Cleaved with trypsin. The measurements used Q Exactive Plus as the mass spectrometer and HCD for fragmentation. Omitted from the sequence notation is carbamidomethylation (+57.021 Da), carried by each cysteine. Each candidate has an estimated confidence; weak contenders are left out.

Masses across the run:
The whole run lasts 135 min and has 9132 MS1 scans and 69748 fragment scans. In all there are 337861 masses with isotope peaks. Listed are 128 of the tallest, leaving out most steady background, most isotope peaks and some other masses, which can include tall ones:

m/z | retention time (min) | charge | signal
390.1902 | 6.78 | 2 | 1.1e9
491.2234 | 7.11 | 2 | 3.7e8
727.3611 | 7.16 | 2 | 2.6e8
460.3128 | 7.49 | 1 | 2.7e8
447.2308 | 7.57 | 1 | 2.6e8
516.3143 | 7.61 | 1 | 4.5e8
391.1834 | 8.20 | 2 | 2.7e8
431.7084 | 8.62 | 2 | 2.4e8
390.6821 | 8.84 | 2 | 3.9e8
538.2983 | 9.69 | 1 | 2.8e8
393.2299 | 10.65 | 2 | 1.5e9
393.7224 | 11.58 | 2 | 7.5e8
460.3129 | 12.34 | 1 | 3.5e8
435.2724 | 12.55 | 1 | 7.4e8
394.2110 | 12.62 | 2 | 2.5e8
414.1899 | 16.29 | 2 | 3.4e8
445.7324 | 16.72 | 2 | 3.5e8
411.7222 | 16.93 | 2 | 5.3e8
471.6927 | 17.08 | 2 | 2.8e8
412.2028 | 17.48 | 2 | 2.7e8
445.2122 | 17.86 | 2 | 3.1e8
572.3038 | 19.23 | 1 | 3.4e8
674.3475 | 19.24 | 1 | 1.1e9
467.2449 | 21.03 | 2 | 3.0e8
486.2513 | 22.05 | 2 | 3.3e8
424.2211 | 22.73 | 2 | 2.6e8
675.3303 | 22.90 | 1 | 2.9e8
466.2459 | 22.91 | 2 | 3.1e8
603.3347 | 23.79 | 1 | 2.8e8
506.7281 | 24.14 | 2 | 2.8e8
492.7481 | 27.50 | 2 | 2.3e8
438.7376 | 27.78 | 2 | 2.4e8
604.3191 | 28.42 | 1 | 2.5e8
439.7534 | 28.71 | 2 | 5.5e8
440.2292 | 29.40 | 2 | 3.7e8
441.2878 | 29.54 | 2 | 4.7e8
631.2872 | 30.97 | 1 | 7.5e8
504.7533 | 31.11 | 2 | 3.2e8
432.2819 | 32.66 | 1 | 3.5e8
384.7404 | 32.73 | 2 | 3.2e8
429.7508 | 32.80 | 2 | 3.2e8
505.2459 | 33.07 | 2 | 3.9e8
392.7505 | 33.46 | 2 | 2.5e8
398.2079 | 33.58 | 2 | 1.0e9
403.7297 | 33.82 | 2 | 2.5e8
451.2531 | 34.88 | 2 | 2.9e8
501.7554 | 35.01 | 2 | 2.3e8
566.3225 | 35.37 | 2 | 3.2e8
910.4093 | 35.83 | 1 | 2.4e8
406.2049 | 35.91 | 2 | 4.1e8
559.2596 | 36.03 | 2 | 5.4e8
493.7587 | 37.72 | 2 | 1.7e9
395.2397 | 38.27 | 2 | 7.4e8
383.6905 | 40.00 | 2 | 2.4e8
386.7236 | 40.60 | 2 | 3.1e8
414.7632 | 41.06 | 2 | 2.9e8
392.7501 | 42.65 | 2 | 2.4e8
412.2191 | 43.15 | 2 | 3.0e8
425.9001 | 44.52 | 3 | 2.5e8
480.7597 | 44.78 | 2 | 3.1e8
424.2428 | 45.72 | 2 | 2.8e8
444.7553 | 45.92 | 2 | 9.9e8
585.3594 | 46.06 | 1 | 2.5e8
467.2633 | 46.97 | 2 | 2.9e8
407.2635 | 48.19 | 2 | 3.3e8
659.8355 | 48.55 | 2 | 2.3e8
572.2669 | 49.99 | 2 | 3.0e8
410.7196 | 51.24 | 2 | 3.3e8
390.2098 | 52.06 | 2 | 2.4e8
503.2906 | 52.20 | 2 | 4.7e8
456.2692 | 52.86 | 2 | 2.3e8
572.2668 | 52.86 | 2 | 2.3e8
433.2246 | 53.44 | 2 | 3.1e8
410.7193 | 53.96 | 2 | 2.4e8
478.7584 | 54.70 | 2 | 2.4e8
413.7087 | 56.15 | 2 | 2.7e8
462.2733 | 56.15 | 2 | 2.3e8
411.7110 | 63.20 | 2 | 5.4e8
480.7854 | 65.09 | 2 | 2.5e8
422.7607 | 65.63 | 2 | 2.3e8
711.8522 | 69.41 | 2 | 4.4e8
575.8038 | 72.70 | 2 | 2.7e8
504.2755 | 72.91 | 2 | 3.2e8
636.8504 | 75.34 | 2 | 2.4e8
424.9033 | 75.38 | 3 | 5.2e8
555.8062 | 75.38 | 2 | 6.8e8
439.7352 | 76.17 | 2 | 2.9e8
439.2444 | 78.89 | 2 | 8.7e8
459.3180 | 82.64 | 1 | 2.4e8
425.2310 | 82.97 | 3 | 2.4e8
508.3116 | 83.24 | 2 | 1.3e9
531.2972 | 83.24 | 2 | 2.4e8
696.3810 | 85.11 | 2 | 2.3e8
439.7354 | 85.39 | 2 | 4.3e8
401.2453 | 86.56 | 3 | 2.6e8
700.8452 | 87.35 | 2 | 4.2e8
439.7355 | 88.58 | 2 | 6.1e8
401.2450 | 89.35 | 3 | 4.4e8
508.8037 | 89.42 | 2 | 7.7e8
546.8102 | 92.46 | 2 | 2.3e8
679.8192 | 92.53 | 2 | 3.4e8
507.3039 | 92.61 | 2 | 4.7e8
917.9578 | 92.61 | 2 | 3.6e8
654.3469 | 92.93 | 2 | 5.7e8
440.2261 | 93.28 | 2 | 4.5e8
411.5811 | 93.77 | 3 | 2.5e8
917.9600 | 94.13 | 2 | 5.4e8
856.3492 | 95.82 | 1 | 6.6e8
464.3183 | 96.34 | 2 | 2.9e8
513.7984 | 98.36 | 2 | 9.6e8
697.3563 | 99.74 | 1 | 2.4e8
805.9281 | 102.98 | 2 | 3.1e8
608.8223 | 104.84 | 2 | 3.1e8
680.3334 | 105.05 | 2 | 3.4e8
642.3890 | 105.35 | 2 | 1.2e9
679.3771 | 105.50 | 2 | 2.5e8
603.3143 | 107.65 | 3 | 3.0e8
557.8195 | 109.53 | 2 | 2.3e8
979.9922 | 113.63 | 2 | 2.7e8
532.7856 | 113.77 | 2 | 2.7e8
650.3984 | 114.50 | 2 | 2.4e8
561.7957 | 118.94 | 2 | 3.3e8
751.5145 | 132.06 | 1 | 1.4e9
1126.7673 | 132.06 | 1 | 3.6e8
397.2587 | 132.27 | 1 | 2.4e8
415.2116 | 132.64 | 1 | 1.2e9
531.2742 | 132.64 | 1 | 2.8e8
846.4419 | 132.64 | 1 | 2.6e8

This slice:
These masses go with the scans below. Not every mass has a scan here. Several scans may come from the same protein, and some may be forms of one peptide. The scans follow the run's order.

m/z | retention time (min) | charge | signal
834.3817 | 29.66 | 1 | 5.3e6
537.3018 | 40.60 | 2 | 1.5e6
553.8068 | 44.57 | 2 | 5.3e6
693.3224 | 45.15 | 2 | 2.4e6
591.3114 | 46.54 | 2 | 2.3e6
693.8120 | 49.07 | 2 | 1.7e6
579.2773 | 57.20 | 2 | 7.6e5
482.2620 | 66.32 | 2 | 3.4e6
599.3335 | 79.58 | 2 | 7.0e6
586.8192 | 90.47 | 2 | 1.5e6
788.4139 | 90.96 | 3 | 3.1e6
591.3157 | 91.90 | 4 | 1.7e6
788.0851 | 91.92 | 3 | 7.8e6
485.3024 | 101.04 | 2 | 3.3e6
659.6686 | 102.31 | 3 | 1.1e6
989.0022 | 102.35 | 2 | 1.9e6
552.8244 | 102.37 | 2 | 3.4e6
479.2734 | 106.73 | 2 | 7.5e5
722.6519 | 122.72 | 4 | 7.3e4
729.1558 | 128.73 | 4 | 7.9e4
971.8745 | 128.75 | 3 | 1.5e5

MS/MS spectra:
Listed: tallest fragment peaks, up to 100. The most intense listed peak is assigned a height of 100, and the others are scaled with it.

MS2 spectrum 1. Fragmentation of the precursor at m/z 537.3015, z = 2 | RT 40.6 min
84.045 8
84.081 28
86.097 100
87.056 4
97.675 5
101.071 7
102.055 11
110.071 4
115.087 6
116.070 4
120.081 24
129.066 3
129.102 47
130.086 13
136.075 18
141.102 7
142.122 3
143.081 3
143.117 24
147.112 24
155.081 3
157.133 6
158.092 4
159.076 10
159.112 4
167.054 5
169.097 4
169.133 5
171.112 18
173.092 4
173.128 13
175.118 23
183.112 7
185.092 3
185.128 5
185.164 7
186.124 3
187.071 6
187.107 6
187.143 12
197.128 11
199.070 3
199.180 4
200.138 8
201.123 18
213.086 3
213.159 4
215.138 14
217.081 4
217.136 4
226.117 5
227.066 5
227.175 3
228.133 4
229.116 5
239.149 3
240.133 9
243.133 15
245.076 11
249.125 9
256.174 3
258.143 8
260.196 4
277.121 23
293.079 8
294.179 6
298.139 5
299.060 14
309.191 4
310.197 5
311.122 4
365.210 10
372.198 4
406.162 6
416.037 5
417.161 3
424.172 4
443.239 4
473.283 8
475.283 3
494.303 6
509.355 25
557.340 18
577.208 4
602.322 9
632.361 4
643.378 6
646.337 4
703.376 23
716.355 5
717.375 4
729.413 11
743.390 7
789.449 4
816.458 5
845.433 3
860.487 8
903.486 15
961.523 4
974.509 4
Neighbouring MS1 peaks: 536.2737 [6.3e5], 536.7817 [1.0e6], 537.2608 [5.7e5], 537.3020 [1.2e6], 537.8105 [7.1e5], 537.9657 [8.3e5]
Shortlist:
1. VASLTQ(deam)AQVR (confidence 0.95)
Annotation: 84.045 immonium Q-NH3 | 86.097 immonium L/I | 101.071 immonium Q | 143.117 a2+ | 158.092 y1-NH3+ | 171.112 b2+ | 175.118 y1+ | 240.133 b3-H2O+ | 256.174 y2-H2O+ | 258.143 b3+ | 443.239 y8-H2O++ | 473.283 y4+ | 602.322 y5+ | 703.376 y6+ | 816.458 y7+ | 903.486 y8+ | 974.509 y9+

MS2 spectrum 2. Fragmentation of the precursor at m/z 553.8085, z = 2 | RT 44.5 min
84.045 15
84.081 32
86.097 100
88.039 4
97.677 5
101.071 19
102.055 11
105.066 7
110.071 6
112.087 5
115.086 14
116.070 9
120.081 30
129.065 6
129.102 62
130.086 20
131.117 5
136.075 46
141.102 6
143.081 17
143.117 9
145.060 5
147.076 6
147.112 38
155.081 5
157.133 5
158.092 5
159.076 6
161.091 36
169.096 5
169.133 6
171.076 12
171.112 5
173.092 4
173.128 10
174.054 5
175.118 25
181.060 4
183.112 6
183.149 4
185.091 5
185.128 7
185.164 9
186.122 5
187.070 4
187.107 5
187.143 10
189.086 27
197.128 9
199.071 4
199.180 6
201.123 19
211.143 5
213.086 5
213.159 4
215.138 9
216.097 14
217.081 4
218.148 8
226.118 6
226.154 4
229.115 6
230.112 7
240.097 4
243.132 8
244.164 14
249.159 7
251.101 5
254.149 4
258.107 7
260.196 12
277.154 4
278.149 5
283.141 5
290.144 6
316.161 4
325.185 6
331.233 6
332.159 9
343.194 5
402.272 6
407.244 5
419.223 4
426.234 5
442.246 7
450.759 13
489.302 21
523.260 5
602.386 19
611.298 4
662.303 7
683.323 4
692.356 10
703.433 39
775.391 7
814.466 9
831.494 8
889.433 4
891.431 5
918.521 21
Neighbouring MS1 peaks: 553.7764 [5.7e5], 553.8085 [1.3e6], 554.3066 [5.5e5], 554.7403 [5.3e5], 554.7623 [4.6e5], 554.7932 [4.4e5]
Shortlist:
1. TSSQTLSAALK (confidence 0.99)
Annotation: 84.045 immonium Q-NH3 | 84.081 immonium K-NH3 | 86.097 immonium L/I | 101.071 immonium Q | 129.102 y1-H2O+ | 130.086 y1-NH3+ | 147.112 y1+ | 161.091 a2+ | 171.076 b2-H2O+ | 189.086 b2+ | 230.112 internal SAA | 258.107 b3-H2O+ | 260.196 y2+ | 325.185 internal QTL-H2O | 331.233 y3+ | 343.194 internal QTL | 402.272 y4+ | 407.244 y8-H2O++ | 450.759 y9-H2O++ | 489.302 y5+ | 602.386 y6+ | 703.433 y7+ | 814.466 y8-NH3+ | 831.494 y8+ | 918.521 y9+

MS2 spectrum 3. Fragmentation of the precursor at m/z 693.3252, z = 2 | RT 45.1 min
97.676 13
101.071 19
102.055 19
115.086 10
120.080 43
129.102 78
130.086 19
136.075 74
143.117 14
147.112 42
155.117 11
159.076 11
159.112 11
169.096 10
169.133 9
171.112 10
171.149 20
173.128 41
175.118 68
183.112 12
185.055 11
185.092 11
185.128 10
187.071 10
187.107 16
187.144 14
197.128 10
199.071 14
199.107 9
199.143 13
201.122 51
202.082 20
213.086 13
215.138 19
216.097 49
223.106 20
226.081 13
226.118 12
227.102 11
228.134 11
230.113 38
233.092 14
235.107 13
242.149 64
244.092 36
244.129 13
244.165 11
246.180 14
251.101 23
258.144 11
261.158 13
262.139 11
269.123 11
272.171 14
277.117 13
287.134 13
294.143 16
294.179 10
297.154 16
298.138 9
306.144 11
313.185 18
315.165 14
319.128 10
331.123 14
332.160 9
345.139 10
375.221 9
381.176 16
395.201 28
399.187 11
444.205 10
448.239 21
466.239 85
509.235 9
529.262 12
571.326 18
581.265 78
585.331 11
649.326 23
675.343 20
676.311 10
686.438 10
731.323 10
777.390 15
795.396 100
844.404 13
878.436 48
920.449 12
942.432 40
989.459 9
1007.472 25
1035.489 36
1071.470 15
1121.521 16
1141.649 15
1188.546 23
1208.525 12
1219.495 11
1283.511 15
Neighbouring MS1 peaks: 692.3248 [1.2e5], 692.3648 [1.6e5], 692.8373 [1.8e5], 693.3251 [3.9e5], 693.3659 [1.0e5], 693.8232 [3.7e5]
Shortlist:
1. LSNEM(ox)TLDAGYR (confidence 0.99)
Annotation: 102.055 immonium E | 136.075 immonium Y | 173.128 a2+ | 175.118 y1+ | 183.112 b2-H2O+ | 201.122 b2+ | 244.092 internal DAG | 297.154 b3-H2O+ | 298.138 b3-NH3+ | 315.165 b3+ | 331.123 internal SNE | 395.201 y3+ | 444.205 b4+ | 466.239 y4+ | 581.265 y5+ | 777.390 y7-H2O+ | 795.396 y7+ | 878.436 y8-CH4SO+ | 942.432 y8+ | 1007.472 y9-CH4SO+ | 1071.470 y9+ | 1121.521 y10-CH4SO+

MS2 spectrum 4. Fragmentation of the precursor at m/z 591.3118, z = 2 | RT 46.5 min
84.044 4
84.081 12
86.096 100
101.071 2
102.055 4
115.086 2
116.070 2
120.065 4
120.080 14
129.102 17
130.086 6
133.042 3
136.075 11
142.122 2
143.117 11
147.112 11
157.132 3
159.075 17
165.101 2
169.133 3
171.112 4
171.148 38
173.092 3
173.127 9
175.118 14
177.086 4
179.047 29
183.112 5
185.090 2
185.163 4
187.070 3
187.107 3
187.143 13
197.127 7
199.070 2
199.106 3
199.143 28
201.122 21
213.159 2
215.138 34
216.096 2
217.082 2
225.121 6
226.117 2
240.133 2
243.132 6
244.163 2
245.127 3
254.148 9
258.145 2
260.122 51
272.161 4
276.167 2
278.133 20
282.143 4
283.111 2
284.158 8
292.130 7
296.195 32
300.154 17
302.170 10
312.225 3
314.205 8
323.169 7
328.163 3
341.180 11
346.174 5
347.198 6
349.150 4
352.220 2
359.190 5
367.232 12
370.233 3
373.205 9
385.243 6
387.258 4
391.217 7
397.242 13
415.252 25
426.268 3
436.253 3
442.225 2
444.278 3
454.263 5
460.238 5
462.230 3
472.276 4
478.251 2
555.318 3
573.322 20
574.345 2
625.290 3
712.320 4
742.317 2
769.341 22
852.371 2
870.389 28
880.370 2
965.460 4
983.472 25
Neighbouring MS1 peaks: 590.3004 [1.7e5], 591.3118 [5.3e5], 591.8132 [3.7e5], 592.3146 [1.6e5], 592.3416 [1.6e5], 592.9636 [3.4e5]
Shortlist:
1. VVLTGSYDTAR (confidence 0.99)
Annotation: 86.096 immonium L/I | 136.075 immonium Y | 171.148 a2+ | 175.118 y1+ | 199.143 b2+ | 254.148 internal LTG-H2O | 272.161 internal LTG | 296.195 internal VLT-H2O | 312.225 b3+ | 314.205 internal VLT | 347.198 y3+ | 359.190 internal LTGS | 462.230 y4+ | 625.290 y5+ | 712.320 y6+ | 769.341 y7+ | 852.371 y8-H2O+ | 870.389 y8+ | 965.460 y9-H2O+ | 983.472 y9+

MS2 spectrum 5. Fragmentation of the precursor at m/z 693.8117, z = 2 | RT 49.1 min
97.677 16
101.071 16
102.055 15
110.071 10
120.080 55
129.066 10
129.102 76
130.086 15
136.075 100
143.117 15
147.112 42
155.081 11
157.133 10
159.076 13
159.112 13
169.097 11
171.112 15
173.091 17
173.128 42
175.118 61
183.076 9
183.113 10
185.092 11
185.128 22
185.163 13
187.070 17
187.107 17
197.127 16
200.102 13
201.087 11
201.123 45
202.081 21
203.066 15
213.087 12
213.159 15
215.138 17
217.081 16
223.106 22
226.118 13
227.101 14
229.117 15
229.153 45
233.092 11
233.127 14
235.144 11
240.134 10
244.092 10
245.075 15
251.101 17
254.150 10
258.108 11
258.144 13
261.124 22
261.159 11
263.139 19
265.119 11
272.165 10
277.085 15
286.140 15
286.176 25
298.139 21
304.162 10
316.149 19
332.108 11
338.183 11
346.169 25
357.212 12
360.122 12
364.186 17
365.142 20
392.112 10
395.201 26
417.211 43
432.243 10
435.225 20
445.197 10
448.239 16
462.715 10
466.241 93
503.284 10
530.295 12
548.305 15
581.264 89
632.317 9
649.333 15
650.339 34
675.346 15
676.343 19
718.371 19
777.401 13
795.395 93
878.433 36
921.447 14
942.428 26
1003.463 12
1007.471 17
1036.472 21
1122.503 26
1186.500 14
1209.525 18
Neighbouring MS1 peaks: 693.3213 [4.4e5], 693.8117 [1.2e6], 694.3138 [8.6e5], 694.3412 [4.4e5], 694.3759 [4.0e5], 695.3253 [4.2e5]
Relative to scan 3, this peptide measures about 0.97 Da heavier. Recurring here: scan 3's b2+, y1+, y3+, y4+, y5+, y7+ and y8+.
Shortlist:
1. LSN(deam)EM(ox)TLDAGYR (confidence 0.99)
Annotation: 102.055 immonium E | 136.075 immonium Y | 173.128 a2+ | 175.118 y1+ | 183.113 b2-H2O+ | 201.123 b2+ | 244.092 internal DAG | 298.139 b3-H2O+ | 316.149 b3+ | 332.108 internal SN(deam)E | 338.183 y2+ | 392.112 internal N(deam)EM(ox) | 395.201 y3+ | 445.197 b4+ | 462.715 y8-H2O++ | 466.241 y4+ | 581.264 y5+ | 676.343 y6-H2O+ | 795.395 y7+ | 878.433 y8-CH4SO+ | 942.428 y8+ | 1007.471 y9-CH4SO+ | 1122.503 y10-CH4SO+ | 1186.500 y10+

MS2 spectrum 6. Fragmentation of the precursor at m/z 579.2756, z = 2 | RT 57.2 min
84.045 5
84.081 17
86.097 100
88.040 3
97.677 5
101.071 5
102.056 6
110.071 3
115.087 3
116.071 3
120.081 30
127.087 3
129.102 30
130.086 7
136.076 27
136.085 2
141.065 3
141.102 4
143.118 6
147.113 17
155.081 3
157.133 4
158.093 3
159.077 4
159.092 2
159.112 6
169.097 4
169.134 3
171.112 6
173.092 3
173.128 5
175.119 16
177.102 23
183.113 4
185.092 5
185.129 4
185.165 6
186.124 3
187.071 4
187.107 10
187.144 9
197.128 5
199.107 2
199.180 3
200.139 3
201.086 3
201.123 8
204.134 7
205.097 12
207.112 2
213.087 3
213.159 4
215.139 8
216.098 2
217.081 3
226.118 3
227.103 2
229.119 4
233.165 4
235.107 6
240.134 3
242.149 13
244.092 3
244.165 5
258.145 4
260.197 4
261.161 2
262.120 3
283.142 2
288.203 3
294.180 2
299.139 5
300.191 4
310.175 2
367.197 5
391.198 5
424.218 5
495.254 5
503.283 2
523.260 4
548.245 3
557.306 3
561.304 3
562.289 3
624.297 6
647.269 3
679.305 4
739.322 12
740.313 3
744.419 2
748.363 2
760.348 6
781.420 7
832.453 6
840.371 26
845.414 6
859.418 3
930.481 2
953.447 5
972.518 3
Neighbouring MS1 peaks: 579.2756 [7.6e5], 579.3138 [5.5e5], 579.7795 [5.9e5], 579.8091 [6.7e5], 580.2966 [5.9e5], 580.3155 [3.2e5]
Shortlist:
1. GFITN(deam)EAGYGK (confidence 0.99)
Annotation: 84.045 immonium E-H2O | 84.081 immonium K-NH3 | 86.097 immonium L/I | 102.056 immonium E | 120.081 immonium F | 129.102 y1-H2O+ | 130.086 y1-NH3+ | 136.076 immonium Y | 147.113 y1+ | 173.092 internal EA-CO | 177.102 a2+ | 186.124 y2-H2O+ | 187.107 y2-NH3+ | 187.144 internal IT-CO | 197.128 internal IT-H2O | 201.086 internal EA | 204.134 y2+ | 205.097 b2+ | 215.139 internal IT | 217.081 internal TN(deam) | 233.165 internal FI-CO | 261.161 internal FI | 367.197 y3+ | 424.218 y4+ | 495.254 y5+ | 624.297 y6+ | 739.322 y7+ | 840.371 y8+ | 953.447 y9+

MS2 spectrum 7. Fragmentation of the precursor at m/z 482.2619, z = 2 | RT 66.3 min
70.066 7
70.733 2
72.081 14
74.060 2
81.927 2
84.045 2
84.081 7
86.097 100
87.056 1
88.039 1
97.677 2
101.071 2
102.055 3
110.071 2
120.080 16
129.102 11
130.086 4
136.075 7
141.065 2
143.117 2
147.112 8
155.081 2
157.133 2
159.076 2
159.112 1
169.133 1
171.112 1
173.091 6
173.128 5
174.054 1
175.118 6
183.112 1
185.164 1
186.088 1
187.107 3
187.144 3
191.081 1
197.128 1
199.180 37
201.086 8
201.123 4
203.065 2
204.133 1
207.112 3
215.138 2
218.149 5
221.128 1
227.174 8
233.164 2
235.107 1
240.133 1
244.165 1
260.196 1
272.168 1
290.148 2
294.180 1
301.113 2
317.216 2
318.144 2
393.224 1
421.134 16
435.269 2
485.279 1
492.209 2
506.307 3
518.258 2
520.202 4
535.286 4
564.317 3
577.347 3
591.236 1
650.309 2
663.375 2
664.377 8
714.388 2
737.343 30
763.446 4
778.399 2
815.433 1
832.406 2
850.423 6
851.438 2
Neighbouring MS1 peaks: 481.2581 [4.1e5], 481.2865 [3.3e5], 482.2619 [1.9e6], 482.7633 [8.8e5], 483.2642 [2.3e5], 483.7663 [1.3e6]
Shortlist:
1. LLSDW(diox)VAK (confidence 0.90)
Annotation: 72.081 immonium V | 84.081 immonium K-NH3 | 86.097 immonium L/I | 88.039 immonium D | 129.102 y1-H2O+ | 130.086 y1-NH3+ | 143.117 internal VA-CO | 147.112 y1+ | 171.112 internal VA | 199.180 a2+ | 201.123 y2-NH3+ | 203.065 internal SD | 218.149 y2+ | 227.174 b2+ | 290.148 internal W(diox)V-CO | 317.216 y3+ | 318.144 internal W(diox)V | 421.134 internal SDW(diox) | 518.258 y4-NH3+ | 520.202 internal SDW(diox)V | 535.286 y4+ | 650.309 y5+ | 737.343 y6+ | 850.423 y7+

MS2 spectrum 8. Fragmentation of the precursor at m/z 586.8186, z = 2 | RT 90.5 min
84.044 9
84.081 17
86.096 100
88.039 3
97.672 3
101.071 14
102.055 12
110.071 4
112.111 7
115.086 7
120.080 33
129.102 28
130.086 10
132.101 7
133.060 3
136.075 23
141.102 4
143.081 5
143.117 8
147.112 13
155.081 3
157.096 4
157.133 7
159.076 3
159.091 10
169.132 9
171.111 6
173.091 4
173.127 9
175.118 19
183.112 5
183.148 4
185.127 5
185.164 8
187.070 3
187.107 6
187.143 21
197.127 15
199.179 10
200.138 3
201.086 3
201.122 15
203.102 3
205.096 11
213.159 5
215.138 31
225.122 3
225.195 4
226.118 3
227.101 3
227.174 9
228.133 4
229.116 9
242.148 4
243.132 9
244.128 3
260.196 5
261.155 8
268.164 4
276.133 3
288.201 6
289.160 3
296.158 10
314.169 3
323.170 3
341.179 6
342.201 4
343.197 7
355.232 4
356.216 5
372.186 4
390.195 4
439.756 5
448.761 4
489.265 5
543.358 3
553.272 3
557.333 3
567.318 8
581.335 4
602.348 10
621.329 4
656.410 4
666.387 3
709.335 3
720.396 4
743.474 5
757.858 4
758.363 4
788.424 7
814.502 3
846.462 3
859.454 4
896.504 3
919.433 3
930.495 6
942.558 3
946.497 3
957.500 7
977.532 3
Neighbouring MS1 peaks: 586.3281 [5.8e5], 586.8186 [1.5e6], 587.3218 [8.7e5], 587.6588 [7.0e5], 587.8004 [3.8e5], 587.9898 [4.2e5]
Shortlist:
1. ELAAWLVENK (confidence 0.99)
Annotation: 84.044 immonium E-H2O | 84.081 immonium K-NH3 | 86.096 immonium L/I | 102.055 a1+ | 129.102 y1-H2O+ | 130.086 y1-NH3+ | 147.112 y1+ | 159.091 immonium W | 215.138 a2+ | 225.122 b2-H2O+ | 243.132 b2+ | 244.128 y2-NH3+ | 261.155 y2+ | 296.158 b3-H2O+ | 314.169 b3+ | 342.201 internal LVE | 372.186 y3-H2O+ | 390.195 y3+ | 489.265 y4+ | 553.272 b5-H2O+ | 602.348 y5+ | 788.424 y6+ | 859.454 y7+ | 930.495 y8+

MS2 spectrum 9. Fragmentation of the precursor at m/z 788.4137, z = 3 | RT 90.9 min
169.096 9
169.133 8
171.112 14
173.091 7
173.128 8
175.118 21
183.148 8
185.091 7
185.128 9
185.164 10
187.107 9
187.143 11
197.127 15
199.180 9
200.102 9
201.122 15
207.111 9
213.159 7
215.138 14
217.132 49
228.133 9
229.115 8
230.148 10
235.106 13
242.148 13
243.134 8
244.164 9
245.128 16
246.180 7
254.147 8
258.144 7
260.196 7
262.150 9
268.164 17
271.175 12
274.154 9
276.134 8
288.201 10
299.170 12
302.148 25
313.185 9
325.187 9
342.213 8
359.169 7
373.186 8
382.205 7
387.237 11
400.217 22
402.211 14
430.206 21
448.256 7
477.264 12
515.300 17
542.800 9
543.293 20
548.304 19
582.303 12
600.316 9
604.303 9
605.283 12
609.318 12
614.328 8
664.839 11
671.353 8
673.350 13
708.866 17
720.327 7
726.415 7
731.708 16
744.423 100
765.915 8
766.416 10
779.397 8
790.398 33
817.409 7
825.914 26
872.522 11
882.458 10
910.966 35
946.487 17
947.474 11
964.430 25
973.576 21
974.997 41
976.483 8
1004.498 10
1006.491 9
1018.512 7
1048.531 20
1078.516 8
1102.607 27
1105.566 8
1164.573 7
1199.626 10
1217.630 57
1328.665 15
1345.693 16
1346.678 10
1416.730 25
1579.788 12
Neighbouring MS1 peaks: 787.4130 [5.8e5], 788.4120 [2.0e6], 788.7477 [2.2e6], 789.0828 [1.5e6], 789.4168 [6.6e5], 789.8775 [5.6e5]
Shortlist:
1. IGPFGAGLAYAQN(deam)ETKPVAGSSVK (confidence 0.99)
Annotation: 169.096 internal SV-H2O | 169.133 internal PV-CO | 171.112 b2+ | 185.128 internal LA | 187.107 internal SV | 197.127 internal PV | 200.102 internal AQ | 207.111 internal AY-CO | 217.132 internal PF-CO | 228.133 internal VAG | 230.148 internal TK | 235.106 internal AY | 242.148 internal AGL | 245.128 internal PF | 246.180 y2+ | 268.164 b3+ | 276.134 internal FGA | 299.170 internal GAGL | 302.148 internal GPF | 313.185 internal AGLA | 325.187 internal PVAG | 359.169 internal GPFG | 373.186 internal PFGA | 430.206 internal PFGAG | 477.264 y5+ | 542.800 y11-H2O++ | 543.293 b6+ | 548.304 y6+ | 582.303 b7-H2O+ | 600.316 b7+ | 609.318 y12++ | 664.839 y13-NH3++ | 673.350 y13++ | 708.866 y14++ | 726.415 y8-H2O+ | 731.708 y22+++ | 744.423 y8+ | 766.416 b9-H2O+ | 790.398 y15++ | 817.409 y16-NH3++ | 825.914 y16++ | 872.522 y9+ | 882.458 y17++ | 910.966 y18++ | 946.487 y19++ | 974.997 y20++ | 1048.531 y21++ | 1102.607 y11+ | 1199.626 y12-H2O+ | 1217.630 y12+ | 1328.665 y13-NH3+ | 1345.693 y13+ | 1416.730 y14+ | 1579.788 y15+

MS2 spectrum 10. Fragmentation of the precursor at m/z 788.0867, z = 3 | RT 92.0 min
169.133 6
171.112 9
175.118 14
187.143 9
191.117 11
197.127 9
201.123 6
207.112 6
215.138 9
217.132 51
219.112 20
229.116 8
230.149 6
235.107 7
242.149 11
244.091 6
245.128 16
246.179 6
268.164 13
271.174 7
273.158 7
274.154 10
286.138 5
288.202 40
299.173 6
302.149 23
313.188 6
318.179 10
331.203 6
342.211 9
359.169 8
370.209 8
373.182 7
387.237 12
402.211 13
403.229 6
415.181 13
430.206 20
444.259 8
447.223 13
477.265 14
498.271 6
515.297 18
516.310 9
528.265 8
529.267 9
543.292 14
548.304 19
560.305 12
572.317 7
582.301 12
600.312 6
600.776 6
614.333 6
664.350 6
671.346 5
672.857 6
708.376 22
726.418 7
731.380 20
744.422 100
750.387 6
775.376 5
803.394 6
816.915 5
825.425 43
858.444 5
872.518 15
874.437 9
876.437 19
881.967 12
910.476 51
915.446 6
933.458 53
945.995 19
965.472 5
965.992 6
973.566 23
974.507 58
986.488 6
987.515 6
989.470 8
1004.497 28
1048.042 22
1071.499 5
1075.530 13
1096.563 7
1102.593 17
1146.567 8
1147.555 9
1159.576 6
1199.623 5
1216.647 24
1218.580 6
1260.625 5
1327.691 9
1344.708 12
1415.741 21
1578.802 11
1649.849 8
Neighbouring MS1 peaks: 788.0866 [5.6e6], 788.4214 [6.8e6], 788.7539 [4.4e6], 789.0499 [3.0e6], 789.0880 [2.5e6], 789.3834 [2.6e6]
Compared with scan 9, the neutral mass is about 0.98 Da lighter. Shared peaks include that scan's b3+, b6+, b7+, y2+, y5+, y6+, y8+ and y9+. Moved by the same mass, divided by the ion's charge: that scan's y12+ to 1216.647, y13+ to 1344.708, y13++ to 672.857, y14+ to 1415.741, y14++ to 708.376.
Shortlist:
1. IGPFGAGLAYAQNETKPVAGSSVK (confidence 0.99)
Annotation: 169.133 internal PV-CO | 171.112 b2+ | 197.127 internal PV | 207.112 internal AY-CO | 217.132 internal PF-CO | 230.149 internal TK | 235.107 internal AY | 242.149 internal AGL | 244.091 internal NE | 245.128 internal PF | 246.179 y2+ | 268.164 b3+ | 299.173 internal GAGL | 302.149 internal GPF | 313.188 internal AGLA | 359.169 internal GPFG | 430.206 internal PFGAG | 477.265 y5+ | 515.297 a6+ | 543.292 b6+ | 548.304 y6+ | 572.317 a7+ | 582.301 b7-H2O+ | 600.312 b7+ | 664.350 y13-NH3++ | 672.857 y13++ | 708.376 y14++ | 726.418 y8-H2O+ | 731.380 y22+++ | 744.422 y8+ | 750.387 y23+++ | 816.915 y16-NH3++ | 825.425 y16++ | 858.444 b17++ | 872.518 y9+ | 881.967 y17++ | 910.476 y18++ | 945.995 y19++ | 965.992 y20-NH3++ | 973.566 y10+ | 974.507 y20++ | 1048.042 y21++ | 1096.563 y22++ | 1199.623 y12-NH3+ | 1216.647 y12+ | 1260.625 b13+ | 1327.691 y13-NH3+ | 1344.708 y13+ | 1415.741 y14+ | 1578.802 y15+ | 1649.849 y16+
Likely also present: AFVEINEQGTEAAAGSGSEIDIR/3 at m/z 788.72, with 175.118 y1+ | 219.112 b2+ | 288.202 y2+ | 318.179 b3+ | 403.229 y3+ | 447.223 b4+ | 516.310 y4+ | 560.305 b5+ | 803.394 b7+ | 876.437 y8+ | 933.458 y9+ | 1004.497 y10+ | 1075.530 y11+ | 1146.567 y12+

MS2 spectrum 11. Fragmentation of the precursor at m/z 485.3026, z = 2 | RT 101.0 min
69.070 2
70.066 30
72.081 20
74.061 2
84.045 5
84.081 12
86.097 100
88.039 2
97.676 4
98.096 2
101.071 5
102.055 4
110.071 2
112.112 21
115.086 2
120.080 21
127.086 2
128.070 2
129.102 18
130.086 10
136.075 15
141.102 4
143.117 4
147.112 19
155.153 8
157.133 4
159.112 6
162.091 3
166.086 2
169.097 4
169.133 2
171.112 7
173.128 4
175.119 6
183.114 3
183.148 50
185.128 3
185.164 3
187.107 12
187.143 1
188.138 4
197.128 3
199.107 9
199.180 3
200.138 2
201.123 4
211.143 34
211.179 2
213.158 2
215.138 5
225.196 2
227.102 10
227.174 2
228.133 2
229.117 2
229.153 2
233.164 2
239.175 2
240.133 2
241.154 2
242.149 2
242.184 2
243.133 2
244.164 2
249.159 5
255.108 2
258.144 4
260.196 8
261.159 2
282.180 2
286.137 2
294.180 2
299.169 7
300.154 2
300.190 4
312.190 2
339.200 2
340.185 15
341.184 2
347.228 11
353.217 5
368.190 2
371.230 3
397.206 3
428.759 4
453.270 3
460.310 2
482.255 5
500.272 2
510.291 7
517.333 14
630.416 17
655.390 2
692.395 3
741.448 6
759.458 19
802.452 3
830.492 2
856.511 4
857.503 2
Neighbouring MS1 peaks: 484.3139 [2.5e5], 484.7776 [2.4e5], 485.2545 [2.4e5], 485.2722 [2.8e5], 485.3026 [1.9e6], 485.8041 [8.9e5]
Shortlist:
1. (+26)-LAELGLSLK (confidence 0.70)
2. other (confidence 0.30)
Annotation: 84.045 immonium E-H2O | 84.081 immonium K-NH3 | 86.097 immonium L/I | 102.055 immonium E | 112.112 a1+ | 129.102 y1-H2O+ | 130.086 y1-NH3+ | 143.117 internal LG-CO | 147.112 y1+ | 171.112 internal LG | 173.128 internal LS-CO | 183.114 internal LS-H2O | 183.148 a2+ | 201.123 internal LS | 211.143 b2+ | 215.138 internal EL-CO | 240.133 internal GLS-H2O | 242.184 y2-H2O+ | 243.133 internal EL | 258.144 internal GLS | 260.196 y2+ | 300.154 internal ELG | 312.190 a3+ | 340.185 b3+ | 347.228 y3+ | 371.230 y7-H2O++ | 453.270 b4+ | 460.310 y4+ | 510.291 b5+ | 517.333 y5+ | 630.416 y6+ | 692.395 b7-H2O+ | 741.448 y7-H2O+ | 759.458 y7+ | 830.492 y8+

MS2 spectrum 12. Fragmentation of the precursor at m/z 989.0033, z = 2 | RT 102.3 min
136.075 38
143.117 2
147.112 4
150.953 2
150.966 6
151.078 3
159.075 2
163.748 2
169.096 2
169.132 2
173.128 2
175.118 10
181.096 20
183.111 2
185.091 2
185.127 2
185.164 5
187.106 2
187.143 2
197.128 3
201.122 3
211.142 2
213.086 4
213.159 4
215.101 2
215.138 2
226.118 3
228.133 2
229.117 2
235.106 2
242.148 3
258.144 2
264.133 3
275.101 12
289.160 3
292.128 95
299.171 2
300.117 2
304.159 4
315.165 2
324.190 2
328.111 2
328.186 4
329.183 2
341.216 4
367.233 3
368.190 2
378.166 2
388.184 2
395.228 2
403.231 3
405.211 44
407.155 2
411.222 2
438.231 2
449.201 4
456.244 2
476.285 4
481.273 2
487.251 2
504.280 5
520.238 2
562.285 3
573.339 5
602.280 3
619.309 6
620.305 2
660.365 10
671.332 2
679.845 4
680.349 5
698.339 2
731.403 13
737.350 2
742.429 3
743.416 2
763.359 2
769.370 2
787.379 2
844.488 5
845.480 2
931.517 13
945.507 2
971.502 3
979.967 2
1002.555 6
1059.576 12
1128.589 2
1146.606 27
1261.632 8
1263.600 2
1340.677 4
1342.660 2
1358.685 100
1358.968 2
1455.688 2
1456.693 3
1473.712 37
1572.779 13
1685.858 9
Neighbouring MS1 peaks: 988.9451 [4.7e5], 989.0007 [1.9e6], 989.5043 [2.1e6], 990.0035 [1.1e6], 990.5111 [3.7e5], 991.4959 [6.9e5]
Shortlist:
1. YQLVDPDSGASLASGLVER (confidence 0.99)
Annotation: 136.075 immonium Y | 159.075 internal AS | 173.128 internal SL-CO | 175.118 y1+ | 183.111 internal SL-H2O | 185.091 internal DP-CO | 185.127 internal LA | 185.164 internal LV-CO | 187.106 internal VD-CO | 201.122 internal SL | 213.086 internal DP | 213.159 internal LV | 215.101 internal VD | 229.117 internal VE | 242.148 internal QL | 258.144 internal SGL | 264.133 a2+ | 275.101 b2-NH3+ | 292.128 b2+ | 300.117 internal PDS | 304.159 y2+ | 328.111 internal DPD | 328.186 internal LVD | 329.183 internal GASL | 341.216 internal QLV | 388.184 b3-NH3+ | 403.231 y3+ | 405.211 b3+ | 456.244 internal QLVD | 476.285 a4+ | 487.251 b4-NH3+ | 504.280 b4+ | 573.339 y5+ | 602.280 b5-NH3+ | 619.309 b5+ | 660.365 y6+ | 671.332 y14-NH3++ | 679.845 y14++ | 680.349 y14++ isotope | 731.403 y7+ | 844.488 y8+ | 931.517 y9+ | 1002.555 y10+ | 1059.576 y11+ | 1128.589 y12-H2O+ | 1146.606 y12+ | 1261.632 y13+ | 1340.677 y14-H2O+ | 1358.685 y14+ | 1455.688 y15-H2O+ | 1456.693 y15-NH3+ | 1473.712 y15+ | 1572.779 y16+ | 1685.858 y17+

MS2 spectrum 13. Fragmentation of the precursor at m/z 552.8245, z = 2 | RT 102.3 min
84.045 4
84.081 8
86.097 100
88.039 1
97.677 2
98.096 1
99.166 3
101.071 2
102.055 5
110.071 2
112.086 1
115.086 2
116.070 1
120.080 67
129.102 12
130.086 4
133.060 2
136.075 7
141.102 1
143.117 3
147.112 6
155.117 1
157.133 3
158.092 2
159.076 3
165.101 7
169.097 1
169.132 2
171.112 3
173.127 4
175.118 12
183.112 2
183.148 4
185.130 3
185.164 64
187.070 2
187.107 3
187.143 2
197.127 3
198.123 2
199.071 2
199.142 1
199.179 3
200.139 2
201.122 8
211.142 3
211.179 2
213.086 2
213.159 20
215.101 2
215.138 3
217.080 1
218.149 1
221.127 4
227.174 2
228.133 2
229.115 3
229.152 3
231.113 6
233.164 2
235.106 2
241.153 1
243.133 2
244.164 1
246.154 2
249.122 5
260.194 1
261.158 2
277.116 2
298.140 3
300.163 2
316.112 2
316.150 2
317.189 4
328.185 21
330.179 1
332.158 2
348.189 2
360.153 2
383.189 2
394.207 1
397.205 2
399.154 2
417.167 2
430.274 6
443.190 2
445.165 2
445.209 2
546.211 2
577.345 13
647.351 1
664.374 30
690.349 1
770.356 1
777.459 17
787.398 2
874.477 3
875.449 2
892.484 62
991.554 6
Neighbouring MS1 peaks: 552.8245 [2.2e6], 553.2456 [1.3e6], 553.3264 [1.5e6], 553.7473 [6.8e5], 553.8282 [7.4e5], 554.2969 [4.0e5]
Shortlist:
1. LVDLSFIAAR (confidence 0.99)
Annotation: 86.097 immonium L/I | 88.039 immonium D | 112.086 immonium R-NH3 | 120.080 immonium F | 157.133 internal IA-CO | 158.092 y1-NH3+ | 173.127 internal LS-CO | 175.118 y1+ | 183.112 internal LS-H2O | 185.130 internal IA | 185.164 a2+ | 187.107 internal VD-CO | 201.122 internal LS | 213.159 b2+ | 215.101 internal VD | 229.115 internal DL | 233.164 internal FI-CO | 235.106 internal SF | 246.154 y2+ | 261.158 internal FI | 298.140 internal DLS-H2O | 300.163 y3-NH3+ | 316.150 internal DLS | 317.189 y3+ | 328.185 b3+ | 330.179 internal LSF-H2O | 348.189 internal LSF | 430.274 y4+ | 577.345 y5+ | 647.351 y6-NH3+ | 664.374 y6+ | 777.459 y7+ | 874.477 y8-H2O+ | 875.449 y8-NH3+ | 892.484 y8+ | 991.554 y9+

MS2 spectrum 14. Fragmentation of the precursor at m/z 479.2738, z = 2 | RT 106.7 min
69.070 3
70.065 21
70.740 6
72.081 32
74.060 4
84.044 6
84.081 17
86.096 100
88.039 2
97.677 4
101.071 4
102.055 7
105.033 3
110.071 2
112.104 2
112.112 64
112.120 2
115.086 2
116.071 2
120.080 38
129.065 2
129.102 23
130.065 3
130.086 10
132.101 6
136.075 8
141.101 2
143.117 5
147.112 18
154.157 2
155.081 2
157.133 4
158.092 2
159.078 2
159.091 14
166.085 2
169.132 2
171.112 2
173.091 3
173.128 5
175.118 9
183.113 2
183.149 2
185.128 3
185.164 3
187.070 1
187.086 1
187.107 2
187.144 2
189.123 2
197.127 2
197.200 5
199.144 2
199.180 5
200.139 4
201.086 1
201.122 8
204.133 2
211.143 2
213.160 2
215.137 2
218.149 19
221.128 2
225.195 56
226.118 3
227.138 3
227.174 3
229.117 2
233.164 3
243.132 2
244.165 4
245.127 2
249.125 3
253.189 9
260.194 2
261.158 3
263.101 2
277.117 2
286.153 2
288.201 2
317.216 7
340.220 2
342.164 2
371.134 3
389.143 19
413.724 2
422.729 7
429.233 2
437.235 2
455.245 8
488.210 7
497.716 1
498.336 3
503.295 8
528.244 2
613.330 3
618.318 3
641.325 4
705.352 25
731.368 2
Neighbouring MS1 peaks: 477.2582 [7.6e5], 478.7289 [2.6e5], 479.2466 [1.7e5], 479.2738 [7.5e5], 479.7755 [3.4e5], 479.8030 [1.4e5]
Compared with scan 7, the neutral mass is about 5.98 Da lighter. Recurring here: that scan's y1+, y2+ and y3+.
Shortlist:
1. (+26)-LLSDWVAK (confidence 0.90)
Annotation: 72.081 immonium V | 84.081 immonium K-NH3 | 86.096 immonium L/I | 88.039 immonium D | 112.112 a1+ | 129.102 y1-H2O+ | 130.086 y1-NH3+ | 143.117 internal VA-CO | 147.112 y1+ | 159.091 immonium W | 171.112 internal VA | 200.139 y2-H2O+ | 201.122 y2-NH3+ | 218.149 y2+ | 225.195 a2+ | 253.189 b2+ | 286.153 internal WV | 317.216 y3+ | 340.220 b3+ | 371.134 internal SDW-H2O | 389.143 internal SDW | 437.235 b4-H2O+ | 455.245 b4+ | 488.210 internal SDWV | 503.295 y4+ | 613.330 a5+ | 618.318 y5+ | 641.325 b5+ | 705.352 y6+

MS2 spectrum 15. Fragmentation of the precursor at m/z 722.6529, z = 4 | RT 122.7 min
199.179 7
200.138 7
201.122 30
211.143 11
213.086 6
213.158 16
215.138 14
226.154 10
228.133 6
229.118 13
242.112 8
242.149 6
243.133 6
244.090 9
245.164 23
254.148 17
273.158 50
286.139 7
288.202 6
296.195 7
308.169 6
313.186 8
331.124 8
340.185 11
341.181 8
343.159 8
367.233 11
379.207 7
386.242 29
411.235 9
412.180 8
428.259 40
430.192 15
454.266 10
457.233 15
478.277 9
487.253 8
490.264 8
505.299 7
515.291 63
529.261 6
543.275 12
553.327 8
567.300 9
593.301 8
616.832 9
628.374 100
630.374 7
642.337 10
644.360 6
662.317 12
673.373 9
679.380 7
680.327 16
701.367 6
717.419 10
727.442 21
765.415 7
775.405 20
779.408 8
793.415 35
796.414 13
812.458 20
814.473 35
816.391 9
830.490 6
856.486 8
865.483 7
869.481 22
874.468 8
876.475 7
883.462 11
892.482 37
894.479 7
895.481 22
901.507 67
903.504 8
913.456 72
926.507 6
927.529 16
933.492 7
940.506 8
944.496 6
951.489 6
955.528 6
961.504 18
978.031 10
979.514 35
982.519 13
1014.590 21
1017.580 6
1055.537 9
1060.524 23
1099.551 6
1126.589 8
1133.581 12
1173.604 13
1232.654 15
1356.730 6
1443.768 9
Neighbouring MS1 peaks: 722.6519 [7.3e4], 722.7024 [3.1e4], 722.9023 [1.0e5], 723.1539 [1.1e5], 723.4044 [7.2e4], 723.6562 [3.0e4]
Shortlist:
1. LGHAVDSIVSPGVIVSGGEVISSVLSPGVR (confidence 0.99)
Annotation: 201.122 internal SI | 213.158 internal IV | 229.118 internal EV | 242.112 internal SPG | 244.090 internal GGE | 254.148 internal PGV | 286.139 internal AVD | 308.169 b3+ | 331.124 internal SGGE | 341.181 internal VSPG | 343.159 internal GGEV | 367.233 internal PGVI | 379.207 b4+ | 411.235 y4-NH3+ | 428.259 y4+ | 478.277 b5+ | 490.264 b10++ | 515.291 y5+ | 553.327 internal PGVIVS | 567.300 b12++ | 593.301 b6+ | 616.832 b13++ | 628.374 y6+ | 662.317 b7-H2O+ | 673.373 b14++ | 680.327 b7+ | 727.442 y7+ | 775.405 b8-H2O+ | 793.415 b8+ | 814.473 y8+ | 869.481 y18-NH3++ | 874.468 b9-H2O+ | 892.482 b9+ | 901.507 y9+ | 961.504 b10-H2O+ | 979.514 b10+ | 1014.590 y10+ | 1133.581 b12+ | 1232.654 b13+ | 1356.730 y14+ | 1443.768 y15+

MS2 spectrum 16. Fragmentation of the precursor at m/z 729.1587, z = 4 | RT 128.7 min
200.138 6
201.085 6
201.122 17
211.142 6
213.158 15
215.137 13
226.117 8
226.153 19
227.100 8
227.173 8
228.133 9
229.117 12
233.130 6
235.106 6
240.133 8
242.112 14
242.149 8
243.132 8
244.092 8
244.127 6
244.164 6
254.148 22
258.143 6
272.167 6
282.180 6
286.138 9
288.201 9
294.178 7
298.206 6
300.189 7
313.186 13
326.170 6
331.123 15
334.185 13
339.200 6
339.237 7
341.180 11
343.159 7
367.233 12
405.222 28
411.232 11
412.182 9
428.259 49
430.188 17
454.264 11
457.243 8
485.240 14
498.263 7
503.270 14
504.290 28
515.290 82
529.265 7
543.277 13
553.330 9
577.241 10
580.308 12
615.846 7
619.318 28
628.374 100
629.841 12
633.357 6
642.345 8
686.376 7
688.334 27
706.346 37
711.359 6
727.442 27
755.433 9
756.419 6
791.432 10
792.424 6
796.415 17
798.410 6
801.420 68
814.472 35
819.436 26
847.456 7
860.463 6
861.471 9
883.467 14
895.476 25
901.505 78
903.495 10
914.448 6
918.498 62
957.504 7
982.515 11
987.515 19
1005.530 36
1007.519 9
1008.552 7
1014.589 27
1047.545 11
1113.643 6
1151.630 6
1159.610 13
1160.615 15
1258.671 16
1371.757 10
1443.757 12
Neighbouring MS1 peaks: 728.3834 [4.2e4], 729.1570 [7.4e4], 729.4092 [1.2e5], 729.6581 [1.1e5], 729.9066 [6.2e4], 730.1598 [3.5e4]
Compared with scan 15, this peptide measures about 26.02 Da heavier. Shared peaks include that scan's y4+, y5+, y6+, y7+, y8+, y9+ and y10+. Shifted by that mass: that scan's b3+ to 334.185, b4+ to 405.222, b5+ to 504.290, b6+ to 619.318, b7+ to 706.346.
Shortlist:
1. (+26)-LGHAVDSIVSPGVIVSGGEVISSVLSPGVR (confidence 0.85)
2. other (confidence 0.15)
Annotation: 201.122 internal SI | 213.158 internal IV | 226.117 internal VSG-H2O | 229.117 internal EV | 242.112 internal SPG | 244.092 internal GGE | 244.127 internal VSG | 254.148 internal PGV | 282.180 internal SIV-H2O | 286.138 internal AVD | 300.189 internal SIV | 331.123 internal SGGE | 334.185 b3+ | 341.180 internal VSPG | 343.159 internal GGEV | 367.233 internal PGVI | 405.222 b4+ | 411.232 y4-NH3+ | 428.259 y4+ | 498.263 y5-NH3+ | 503.270 b10++ | 504.290 b5+ | 515.290 y5+ | 553.330 internal PGVIVS | 580.308 b12++ | 619.318 b6+ | 628.374 y6+ | 629.841 b13++ | 686.376 b14++ | 688.334 b7-H2O+ | 706.346 b7+ | 727.442 y7+ | 791.432 a8+ | 801.420 b8-H2O+ | 814.472 y8+ | 819.436 b8+ | 901.505 y9+ | 918.498 b9+ | 987.515 b10-H2O+ | 1005.530 b10+ | 1014.589 y10+ | 1159.610 b12+ | 1160.615 b12+ isotope | 1258.671 b13+ | 1371.757 b14+

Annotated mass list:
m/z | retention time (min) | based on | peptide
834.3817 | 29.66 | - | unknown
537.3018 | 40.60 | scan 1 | VASLTQ(deam)AQVR
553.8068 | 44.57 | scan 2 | TSSQTLSAALK
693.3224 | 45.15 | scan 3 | LSNEM(ox)TLDAGYR
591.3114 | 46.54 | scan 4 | VVLTGSYDTAR
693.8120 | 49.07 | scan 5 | LSN(deam)EM(ox)TLDAGYR
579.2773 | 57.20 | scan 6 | GFITN(deam)EAGYGK
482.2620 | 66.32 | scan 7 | LLSDW(diox)VAK
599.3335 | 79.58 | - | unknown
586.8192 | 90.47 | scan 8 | ELAAWLVENK
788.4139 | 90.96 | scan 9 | IGPFGAGLAYAQN(deam)ETKPVAGSSVK
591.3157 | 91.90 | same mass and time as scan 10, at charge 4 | IGPFGAGLAYAQNETKPVAGSSVK
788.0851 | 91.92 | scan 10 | IGPFGAGLAYAQNETKPVAGSSVK
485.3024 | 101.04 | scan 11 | (+26)-LAELGLSLK (uncertain)
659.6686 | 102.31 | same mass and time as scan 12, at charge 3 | YQLVDPDSGASLASGLVER
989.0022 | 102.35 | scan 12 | YQLVDPDSGASLASGLVER
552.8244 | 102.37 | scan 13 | LVDLSFIAAR
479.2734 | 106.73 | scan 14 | (+26)-LLSDWVAK
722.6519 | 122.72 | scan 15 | LGHAVDSIVSPGVIVSGGEVISSVLSPGVR
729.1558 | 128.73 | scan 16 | (+26)-LGHAVDSIVSPGVIVSGGEVISSVLSPGVR
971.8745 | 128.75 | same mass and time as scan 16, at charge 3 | (+26)-LGHAVDSIVSPGVIVSGGEVISSVLSPGVR